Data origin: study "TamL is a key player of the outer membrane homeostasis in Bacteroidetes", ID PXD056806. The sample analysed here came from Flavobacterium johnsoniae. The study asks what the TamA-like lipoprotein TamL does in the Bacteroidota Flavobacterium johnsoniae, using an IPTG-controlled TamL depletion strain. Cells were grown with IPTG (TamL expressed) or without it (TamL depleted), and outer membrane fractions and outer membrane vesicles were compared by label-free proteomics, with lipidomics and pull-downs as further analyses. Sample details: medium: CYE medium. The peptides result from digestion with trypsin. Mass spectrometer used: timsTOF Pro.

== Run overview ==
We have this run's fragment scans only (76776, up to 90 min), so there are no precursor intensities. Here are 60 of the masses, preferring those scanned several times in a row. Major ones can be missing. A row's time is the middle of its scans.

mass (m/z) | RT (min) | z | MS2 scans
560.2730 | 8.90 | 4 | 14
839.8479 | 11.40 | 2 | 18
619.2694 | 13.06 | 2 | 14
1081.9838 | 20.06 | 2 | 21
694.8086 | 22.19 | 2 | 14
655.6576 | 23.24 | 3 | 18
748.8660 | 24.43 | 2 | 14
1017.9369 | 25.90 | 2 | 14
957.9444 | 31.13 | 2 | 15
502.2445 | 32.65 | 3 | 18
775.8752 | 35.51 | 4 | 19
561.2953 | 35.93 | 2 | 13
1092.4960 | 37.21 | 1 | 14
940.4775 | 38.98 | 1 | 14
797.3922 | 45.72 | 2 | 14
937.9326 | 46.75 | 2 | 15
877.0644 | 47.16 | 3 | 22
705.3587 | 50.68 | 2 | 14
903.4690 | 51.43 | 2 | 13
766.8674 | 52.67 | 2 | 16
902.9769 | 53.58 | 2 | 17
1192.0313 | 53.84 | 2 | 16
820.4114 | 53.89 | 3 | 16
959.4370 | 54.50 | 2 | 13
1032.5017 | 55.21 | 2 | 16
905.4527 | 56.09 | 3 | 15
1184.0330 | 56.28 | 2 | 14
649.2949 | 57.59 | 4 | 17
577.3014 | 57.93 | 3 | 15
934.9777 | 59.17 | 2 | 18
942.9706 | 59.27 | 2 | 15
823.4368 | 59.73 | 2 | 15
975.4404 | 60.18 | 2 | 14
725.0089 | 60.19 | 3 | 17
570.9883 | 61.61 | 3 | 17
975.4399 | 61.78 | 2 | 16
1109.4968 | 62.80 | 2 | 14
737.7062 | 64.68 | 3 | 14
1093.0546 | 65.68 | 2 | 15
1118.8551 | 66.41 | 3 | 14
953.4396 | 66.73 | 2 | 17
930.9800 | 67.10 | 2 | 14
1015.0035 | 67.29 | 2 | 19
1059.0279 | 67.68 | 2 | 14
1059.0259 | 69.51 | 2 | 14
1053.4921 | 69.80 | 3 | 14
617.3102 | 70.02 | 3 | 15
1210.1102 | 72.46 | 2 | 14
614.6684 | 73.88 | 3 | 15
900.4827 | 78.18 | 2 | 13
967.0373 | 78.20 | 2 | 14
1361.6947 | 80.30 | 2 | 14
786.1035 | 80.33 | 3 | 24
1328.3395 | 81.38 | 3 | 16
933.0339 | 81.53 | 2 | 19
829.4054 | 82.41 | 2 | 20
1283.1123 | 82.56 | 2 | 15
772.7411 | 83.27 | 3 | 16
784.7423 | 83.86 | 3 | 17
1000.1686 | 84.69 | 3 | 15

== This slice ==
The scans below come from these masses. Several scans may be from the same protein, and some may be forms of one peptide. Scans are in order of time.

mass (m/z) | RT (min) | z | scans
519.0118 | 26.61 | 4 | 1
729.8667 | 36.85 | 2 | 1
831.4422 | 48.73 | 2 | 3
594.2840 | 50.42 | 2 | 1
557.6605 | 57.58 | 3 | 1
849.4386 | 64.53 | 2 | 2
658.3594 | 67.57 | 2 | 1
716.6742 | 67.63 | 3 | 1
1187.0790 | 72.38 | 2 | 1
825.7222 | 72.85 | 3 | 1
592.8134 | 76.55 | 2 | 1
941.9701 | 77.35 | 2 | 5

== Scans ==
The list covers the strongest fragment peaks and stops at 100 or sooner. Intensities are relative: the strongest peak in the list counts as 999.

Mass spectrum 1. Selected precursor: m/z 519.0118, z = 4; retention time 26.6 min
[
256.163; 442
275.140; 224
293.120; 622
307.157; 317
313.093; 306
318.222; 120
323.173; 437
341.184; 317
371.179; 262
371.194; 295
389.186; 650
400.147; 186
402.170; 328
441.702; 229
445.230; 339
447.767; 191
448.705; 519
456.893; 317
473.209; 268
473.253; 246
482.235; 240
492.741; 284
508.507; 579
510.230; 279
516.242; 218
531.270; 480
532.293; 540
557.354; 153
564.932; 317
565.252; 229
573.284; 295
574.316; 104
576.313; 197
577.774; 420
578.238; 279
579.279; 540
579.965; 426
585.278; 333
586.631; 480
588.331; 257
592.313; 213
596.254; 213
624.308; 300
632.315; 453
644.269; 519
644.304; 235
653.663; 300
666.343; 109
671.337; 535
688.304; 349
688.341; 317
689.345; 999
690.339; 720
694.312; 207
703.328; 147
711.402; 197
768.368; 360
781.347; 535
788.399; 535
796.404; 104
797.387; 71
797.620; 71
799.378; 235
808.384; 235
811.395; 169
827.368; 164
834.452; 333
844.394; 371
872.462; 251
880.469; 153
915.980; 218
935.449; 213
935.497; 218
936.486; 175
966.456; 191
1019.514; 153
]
ID: NAMKESHPDKFVGDEAGLK - 0.90
Fragment matches: [(445.230, "b4"), (532.293, "y10^2"), (632.315, "y6"), (644.269, "b6-NH3"), (653.663, "y18^3"), (671.337, "y7-H2O"), (689.345, "y7"), (788.399, "y8"), (935.449, "y17-H2O^2"), (935.497, "y9")]

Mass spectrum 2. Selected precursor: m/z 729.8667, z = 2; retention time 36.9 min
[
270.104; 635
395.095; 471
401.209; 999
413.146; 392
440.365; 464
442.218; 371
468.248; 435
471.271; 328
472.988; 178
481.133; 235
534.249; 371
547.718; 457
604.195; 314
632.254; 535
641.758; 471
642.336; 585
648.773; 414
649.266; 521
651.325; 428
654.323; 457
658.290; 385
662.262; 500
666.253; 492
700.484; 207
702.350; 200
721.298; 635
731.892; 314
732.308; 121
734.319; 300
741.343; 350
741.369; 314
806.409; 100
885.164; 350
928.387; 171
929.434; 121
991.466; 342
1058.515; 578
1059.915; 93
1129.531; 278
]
ID: ASEIGFISGEHPSK - 0.90
Fragment matches: [(270.104, "b3-H2O"), (401.209, "b4"), (468.248, "y4"), (654.323, "y6"), (741.343, "y7"), (991.466, "b10"), (1058.515, "y10")]

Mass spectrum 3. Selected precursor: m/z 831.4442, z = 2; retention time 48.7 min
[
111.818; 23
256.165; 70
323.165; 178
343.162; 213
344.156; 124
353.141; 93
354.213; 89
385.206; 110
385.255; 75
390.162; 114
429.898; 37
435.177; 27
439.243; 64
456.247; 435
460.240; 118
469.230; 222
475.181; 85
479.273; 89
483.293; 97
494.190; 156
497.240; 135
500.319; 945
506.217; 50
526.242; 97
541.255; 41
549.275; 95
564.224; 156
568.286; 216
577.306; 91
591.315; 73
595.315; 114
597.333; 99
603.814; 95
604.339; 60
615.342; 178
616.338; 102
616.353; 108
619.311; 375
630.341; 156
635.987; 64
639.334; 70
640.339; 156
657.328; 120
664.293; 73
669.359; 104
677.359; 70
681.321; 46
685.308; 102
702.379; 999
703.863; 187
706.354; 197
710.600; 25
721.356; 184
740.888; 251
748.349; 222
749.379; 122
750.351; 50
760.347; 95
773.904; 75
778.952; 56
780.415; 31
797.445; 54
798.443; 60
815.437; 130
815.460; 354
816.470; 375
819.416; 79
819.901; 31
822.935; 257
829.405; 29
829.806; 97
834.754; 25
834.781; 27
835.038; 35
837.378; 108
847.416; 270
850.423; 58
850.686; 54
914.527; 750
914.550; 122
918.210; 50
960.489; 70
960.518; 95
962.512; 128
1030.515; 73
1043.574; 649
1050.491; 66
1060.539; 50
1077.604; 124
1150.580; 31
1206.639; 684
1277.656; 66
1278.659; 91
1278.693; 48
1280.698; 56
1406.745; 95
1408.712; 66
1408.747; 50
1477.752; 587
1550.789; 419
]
ID: LAAEAYEVLSDPQKK - 0.99
Fragment matches: [(256.165, "b3"), (343.162, "AAEA internal"), (354.213, "PQK internal"), (385.206, "b4"), (385.255, "y3-H2O"), (456.247, "b5"), (483.293, "y4-NH3"), (500.319, "y4"), (591.315, "a6"), (595.315, "y10-NH3^2"), (597.333, "y5-H2O"), (603.814, "y10^2"), (615.342, "y5"), (619.311, "b6"), (630.341, "y11-H2O^2"), (639.334, "y11^2"), (702.379, "y6"), (703.863, "y12^2"), (748.349, "b7"), (749.379, "b14-H2O^2"), (797.445, "y7-H2O"), (798.443, "y7-NH3"), (815.460, "y7"), (822.935, "parent-NH3^2"), (829.405, "b8-H2O"), (847.416, "b8"), (914.527, "y8"), (960.518, "b9"), (1043.574, "y9"), (1206.639, "y10"), (1277.656, "y11"), (1278.659, "y11 M+1"), (1477.752, "y13")]

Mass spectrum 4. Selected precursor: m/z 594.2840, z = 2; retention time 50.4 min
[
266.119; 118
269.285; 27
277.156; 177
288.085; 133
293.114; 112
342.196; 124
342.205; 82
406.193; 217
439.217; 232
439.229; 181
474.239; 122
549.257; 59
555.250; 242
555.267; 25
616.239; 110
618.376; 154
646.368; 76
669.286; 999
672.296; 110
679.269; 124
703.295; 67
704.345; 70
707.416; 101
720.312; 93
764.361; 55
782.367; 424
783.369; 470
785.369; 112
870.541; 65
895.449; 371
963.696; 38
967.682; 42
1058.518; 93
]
ID: EYILDDYTR - 0.99
Fragment matches: [(277.156, "YI internal"), (293.114, "b2"), (406.193, "b3"), (439.229, "y3"), (669.286, "y5"), (764.361, "y6-H2O"), (782.367, "y6"), (895.449, "y7"), (1058.518, "y8")]

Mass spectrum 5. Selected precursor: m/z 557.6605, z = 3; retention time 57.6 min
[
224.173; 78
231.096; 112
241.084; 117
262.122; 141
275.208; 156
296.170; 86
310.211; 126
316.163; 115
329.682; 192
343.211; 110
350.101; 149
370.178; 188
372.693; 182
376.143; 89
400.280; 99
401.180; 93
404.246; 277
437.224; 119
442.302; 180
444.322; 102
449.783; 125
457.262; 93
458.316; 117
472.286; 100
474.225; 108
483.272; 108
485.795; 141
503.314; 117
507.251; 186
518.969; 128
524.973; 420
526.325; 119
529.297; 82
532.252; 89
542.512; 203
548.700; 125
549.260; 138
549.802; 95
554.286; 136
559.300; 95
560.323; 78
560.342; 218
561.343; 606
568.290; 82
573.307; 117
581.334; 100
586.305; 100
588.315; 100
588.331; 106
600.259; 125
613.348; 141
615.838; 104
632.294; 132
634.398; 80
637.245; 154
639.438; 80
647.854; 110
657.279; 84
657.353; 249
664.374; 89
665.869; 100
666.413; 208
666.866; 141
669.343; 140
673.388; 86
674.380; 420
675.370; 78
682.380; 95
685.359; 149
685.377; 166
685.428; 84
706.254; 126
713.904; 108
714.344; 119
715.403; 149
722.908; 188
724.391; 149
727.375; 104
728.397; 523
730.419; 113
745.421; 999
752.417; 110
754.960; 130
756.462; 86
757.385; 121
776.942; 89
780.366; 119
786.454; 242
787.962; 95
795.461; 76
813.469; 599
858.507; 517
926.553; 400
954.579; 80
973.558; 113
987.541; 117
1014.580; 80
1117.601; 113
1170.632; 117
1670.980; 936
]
ID: VKLTLEEIANGVEKK - 0.99
Fragment matches: [(275.208, "y2"), (404.246, "y3"), (442.302, "b4"), (457.262, "LTLE internal"), (503.314, "y4"), (549.802, "y10-H2O^2"), (560.342, "y5"), (657.353, "y6-NH3"), (665.869, "y12^2"), (666.413, "b6-H2O"), (674.380, "y6"), (713.904, "y13-NH3^2"), (728.397, "y7-NH3"), (745.421, "y7"), (786.454, "y14^2"), (795.461, "b7-H2O"), (813.469, "b7"), (858.507, "y8"), (926.553, "b8"), (987.541, "y9")]

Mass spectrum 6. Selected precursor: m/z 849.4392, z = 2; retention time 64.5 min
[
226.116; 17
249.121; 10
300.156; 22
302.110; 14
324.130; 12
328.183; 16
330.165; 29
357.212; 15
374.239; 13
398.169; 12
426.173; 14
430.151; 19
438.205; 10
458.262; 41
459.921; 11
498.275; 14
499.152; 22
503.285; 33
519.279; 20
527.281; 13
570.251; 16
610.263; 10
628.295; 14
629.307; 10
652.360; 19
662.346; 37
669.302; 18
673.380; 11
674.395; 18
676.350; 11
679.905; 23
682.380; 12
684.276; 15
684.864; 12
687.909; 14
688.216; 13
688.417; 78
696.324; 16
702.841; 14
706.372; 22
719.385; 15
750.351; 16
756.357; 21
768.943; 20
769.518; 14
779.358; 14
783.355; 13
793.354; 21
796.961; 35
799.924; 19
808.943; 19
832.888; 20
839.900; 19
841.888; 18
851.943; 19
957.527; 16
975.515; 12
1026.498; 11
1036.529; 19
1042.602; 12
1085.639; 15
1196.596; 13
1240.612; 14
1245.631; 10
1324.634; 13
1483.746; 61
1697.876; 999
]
ID: TLDKGFFESGIELNK - 0.90
Fragment matches: [(330.165, "b3"), (357.212, "y3-NH3"), (374.239, "y3"), (458.262, "b4"), (503.285, "y4"), (662.346, "b6"), (673.380, "y6"), (676.350, "y12-NH3^2"), (684.864, "y12^2"), (1036.529, "y9"), (1240.612, "y11"), (1324.634, "b12"), (1483.746, "y13"), (1697.876, "parent")]

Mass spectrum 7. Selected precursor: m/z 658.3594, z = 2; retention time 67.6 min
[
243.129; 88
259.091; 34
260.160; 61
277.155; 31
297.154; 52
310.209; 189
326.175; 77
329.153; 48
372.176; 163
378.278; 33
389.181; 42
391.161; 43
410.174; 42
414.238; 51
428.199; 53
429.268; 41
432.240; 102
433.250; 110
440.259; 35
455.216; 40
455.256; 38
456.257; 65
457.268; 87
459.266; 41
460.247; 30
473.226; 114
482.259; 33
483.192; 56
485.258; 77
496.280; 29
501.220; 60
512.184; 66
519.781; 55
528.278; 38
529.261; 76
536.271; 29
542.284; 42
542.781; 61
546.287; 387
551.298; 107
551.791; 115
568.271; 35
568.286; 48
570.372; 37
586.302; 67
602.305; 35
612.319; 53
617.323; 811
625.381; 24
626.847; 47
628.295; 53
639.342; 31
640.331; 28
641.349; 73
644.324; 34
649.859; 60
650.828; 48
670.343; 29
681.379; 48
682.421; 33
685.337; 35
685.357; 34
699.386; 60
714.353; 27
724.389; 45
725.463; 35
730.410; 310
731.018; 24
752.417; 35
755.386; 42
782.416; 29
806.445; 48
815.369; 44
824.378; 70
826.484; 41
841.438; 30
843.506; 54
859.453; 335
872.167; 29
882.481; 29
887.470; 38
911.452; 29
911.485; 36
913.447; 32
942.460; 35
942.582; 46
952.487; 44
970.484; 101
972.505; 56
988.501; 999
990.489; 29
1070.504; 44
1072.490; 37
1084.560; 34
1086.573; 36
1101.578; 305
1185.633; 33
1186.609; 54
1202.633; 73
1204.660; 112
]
ID: LTLEEIANGVEK - 0.99
Fragment matches: [(259.091, "EE internal"), (310.209, "b3-H2O"), (372.176, "LEE internal"), (414.238, "y4-H2O"), (429.268, "a4"), (432.240, "y4"), (457.268, "b4"), (473.226, "TLEE internal"), (485.258, "LEEI internal"), (528.278, "y5-H2O"), (529.261, "y5-NH3"), (542.284, "y10-H2O^2"), (542.781, "y10-NH3^2"), (546.287, "y5"), (551.298, "y10^2"), (586.302, "b5"), (617.323, "y6"), (681.379, "b6-H2O"), (699.386, "b6"), (730.410, "y7"), (752.417, "b7-H2O"), (841.438, "y8-H2O"), (859.453, "y8"), (970.484, "y9-H2O"), (988.501, "y9"), (1084.560, "y10-NH3"), (1101.578, "y10"), (1202.633, "y11")]

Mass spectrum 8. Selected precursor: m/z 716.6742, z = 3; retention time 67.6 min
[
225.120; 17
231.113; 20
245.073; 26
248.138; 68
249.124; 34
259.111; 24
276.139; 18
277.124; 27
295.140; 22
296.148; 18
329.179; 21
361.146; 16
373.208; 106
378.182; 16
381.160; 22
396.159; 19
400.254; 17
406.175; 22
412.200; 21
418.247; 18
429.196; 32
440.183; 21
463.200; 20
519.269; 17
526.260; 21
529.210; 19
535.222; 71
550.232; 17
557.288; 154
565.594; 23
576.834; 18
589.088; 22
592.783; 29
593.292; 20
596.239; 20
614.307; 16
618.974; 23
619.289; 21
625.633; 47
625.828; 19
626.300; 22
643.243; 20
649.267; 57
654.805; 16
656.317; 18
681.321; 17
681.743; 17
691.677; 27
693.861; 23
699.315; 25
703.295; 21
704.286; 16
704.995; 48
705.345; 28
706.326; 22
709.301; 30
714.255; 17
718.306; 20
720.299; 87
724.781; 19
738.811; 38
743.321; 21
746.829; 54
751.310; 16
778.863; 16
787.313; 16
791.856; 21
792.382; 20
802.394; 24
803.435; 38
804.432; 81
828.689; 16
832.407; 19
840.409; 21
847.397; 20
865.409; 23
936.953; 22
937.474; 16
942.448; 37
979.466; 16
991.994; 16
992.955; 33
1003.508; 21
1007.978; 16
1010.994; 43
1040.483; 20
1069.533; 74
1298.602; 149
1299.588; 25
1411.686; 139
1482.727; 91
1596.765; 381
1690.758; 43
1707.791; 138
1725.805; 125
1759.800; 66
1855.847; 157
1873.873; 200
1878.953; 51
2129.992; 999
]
ID: QFFENALNDEHFVPSPEK - 0.99
Fragment matches: [(248.138, "a2"), (259.111, "b2-NH3"), (373.208, "y3"), (406.175, "b3-NH3"), (526.260, "y9-H2O^2"), (535.222, "b4-NH3"), (557.288, "y5"), (592.783, "y10^2"), (649.267, "b5-NH3"), (720.299, "b6-NH3"), (746.829, "b12^2"), (803.435, "y7"), (832.407, "b7-H2O"), (1069.533, "y9"), (1298.602, "y11"), (1411.686, "y12"), (1482.727, "y13"), (1596.765, "y14"), (1707.791, "y15-H2O"), (1725.805, "y15")]

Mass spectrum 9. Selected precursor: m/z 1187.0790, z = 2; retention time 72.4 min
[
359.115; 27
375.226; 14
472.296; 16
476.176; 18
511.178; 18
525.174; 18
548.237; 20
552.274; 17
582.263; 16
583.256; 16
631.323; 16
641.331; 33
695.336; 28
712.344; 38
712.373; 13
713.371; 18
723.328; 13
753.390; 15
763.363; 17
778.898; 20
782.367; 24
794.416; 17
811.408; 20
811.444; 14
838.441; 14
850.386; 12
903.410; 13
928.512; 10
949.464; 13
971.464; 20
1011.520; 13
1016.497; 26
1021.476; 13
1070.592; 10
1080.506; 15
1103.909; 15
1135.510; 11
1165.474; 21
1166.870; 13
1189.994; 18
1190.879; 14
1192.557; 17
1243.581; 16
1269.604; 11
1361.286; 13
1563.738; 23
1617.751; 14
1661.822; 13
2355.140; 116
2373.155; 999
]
ID: GGNIGELAVNGTVNDLSMC[+57.0215]GAVPK - 0.60
Fragment matches: [(631.323, "y6"), (641.331, "b7"), (695.336, "b8-NH3"), (712.373, "b8"), (794.416, "b9-NH3"), (811.444, "b9"), (1016.497, "y20^2"), (1661.822, "y16")]

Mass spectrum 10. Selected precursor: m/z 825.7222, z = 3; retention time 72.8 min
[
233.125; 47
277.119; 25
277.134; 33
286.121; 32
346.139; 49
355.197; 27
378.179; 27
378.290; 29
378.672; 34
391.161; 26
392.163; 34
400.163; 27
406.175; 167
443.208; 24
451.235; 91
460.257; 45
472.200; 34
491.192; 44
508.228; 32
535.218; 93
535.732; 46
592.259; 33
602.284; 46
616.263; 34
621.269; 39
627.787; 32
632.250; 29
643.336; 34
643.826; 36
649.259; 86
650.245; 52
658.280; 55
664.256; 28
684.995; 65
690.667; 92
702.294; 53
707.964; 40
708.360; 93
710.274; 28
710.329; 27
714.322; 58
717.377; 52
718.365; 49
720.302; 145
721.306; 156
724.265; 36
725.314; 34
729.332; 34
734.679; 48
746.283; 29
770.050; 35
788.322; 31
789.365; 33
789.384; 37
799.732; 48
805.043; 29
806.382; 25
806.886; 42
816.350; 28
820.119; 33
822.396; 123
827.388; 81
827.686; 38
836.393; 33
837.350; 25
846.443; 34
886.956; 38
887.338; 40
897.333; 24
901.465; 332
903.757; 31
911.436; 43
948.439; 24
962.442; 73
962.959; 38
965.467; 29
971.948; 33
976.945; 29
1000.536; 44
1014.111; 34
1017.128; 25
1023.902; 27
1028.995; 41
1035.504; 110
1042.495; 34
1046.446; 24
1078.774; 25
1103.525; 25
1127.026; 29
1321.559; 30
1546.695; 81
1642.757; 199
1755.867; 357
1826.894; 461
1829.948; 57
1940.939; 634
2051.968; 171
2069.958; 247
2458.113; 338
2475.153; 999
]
ID: [-17.0265]-QFFENALNDEHFVPSPEKSEK - 0.90
Fragment matches: [(277.119, "FE internal"), (355.197, "PEK internal"), (378.179, "a3"), (391.161, "FEN internal"), (406.175, "b3"), (451.235, "y8^2"), (535.218, "b4"), (621.269, "a5"), (649.259, "b5"), (690.667, "y18^3"), (702.294, "b6-H2O"), (717.377, "y6"), (720.302, "b6"), (816.350, "b7-NH3"), (901.465, "y8"), (962.442, "y17-NH3^2"), (1000.536, "y9"), (1035.504, "y18^2"), (1642.757, "y14"), (1755.867, "y15"), (1826.894, "y16"), (1940.939, "y17"), (2051.968, "y18-H2O"), (2069.958, "y18"), (2475.153, "parent")]

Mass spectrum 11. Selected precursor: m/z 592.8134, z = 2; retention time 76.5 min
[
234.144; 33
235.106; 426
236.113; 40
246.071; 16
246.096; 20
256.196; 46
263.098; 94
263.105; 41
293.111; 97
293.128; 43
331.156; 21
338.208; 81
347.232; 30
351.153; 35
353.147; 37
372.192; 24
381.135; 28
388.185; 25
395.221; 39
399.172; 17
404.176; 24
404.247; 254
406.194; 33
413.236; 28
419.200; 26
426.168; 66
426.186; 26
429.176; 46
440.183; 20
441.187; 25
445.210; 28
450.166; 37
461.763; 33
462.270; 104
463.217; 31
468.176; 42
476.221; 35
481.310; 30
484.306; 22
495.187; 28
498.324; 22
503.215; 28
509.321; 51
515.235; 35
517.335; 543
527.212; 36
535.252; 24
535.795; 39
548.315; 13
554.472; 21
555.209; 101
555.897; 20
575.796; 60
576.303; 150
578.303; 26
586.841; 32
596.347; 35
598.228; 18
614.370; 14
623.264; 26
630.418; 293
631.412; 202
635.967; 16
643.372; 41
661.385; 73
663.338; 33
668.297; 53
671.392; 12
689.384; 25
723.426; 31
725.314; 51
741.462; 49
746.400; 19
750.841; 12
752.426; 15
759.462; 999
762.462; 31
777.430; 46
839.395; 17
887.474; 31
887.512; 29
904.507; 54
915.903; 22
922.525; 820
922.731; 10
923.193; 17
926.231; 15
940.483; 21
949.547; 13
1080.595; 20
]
ID: DFYEILGISK - 0.99
Fragment matches: [(234.144, "y2"), (235.106, "a2"), (263.105, "b2"), (347.232, "y3"), (404.247, "y4"), (426.168, "b3"), (440.183, "FYE internal"), (461.763, "y8^2"), (517.335, "y5"), (527.212, "a4"), (555.209, "b4"), (630.418, "y6"), (668.297, "b5"), (741.462, "y7-H2O"), (759.462, "y7"), (904.507, "y8-H2O"), (922.525, "y8")]

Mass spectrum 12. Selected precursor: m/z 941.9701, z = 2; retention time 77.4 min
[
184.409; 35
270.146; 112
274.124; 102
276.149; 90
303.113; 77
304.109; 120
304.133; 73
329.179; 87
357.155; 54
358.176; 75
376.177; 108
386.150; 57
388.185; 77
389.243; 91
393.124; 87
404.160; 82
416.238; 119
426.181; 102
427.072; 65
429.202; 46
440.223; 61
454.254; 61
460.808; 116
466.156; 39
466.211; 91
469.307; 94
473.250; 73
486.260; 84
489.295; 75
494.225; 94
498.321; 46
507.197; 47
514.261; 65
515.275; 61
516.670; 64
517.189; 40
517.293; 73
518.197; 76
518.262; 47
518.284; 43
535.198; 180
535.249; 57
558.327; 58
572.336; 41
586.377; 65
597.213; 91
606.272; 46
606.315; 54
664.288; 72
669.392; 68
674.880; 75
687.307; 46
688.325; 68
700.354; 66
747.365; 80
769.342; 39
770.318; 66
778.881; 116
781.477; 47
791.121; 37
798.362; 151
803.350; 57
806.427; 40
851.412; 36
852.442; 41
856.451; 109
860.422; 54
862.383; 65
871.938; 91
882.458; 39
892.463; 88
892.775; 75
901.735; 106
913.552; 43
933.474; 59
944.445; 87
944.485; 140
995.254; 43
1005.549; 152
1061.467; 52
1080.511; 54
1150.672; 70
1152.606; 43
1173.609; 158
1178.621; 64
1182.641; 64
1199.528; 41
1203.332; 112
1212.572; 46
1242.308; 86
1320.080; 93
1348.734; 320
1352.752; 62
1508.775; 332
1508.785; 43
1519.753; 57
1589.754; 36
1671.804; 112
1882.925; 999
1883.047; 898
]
ID: AAMTC[+57.0215]PVFLSLSSEIEK - 0.99
Fragment matches: [(274.124, "b3"), (357.155, "b4-H2O"), (389.243, "y3"), (517.189, "b5-H2O"), (518.284, "y4"), (535.198, "b5"), (674.880, "y12^2"), (892.463, "y8"), (1005.549, "y9"), (1152.606, "y10"), (1348.734, "y12"), (1508.775, "y13"), (1589.754, "b15-H2O"), (1882.925, "parent")]

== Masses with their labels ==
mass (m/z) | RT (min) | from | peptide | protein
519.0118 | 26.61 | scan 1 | NAMKESHPDKFVGDEAGLK | DnaJ domain-containing protein (A0A1M6YBL3)
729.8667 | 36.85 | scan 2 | ASEIGFISGEHPSK | Hydrogenase expression/formation protein HypE (A5FD00)
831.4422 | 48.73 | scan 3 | LAAEAYEVLSDPQKK | dnaJ
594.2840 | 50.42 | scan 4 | EYILDDYTR | MG2 domain-containing protein (A5FK07)
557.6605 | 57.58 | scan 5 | VKLTLEEIANGVEKK | dnaJ
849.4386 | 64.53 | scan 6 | TLDKGFFESGIELNK | CarboxypepD_reg-like domain-containing protein (A0A1M5TEN5)
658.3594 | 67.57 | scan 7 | LTLEEIANGVEK | dnaJ
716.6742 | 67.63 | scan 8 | QFFENALNDEHFVPSPEK | dnaJ
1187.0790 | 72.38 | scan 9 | GGNIGELAVNGTVNDLSMC[+57.0215]GAVPK (uncertain) | Hydrogenase expression/formation protein HypE (A5FD00), if the peptide is right
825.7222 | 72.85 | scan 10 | [-17.0265]-QFFENALNDEHFVPSPEKSEK | dnaJ
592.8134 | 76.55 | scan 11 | DFYEILGISK | dnaJ
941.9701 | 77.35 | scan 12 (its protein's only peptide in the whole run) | AAMTC[+57.0215]PVFLSLSSEIEK | Uncharacterized OsmC-related protein (A0A1M5NUG0) (rests on one peptide)

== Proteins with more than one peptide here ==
- Scans 3, 5, 7, 8, 10 and 11: 6 peptides of Chaperone protein DnaJ (dnaJ, A5F9S3). These scans cover residues 4-13, 48-62, 124-138 and 337-357 of its 368 residues.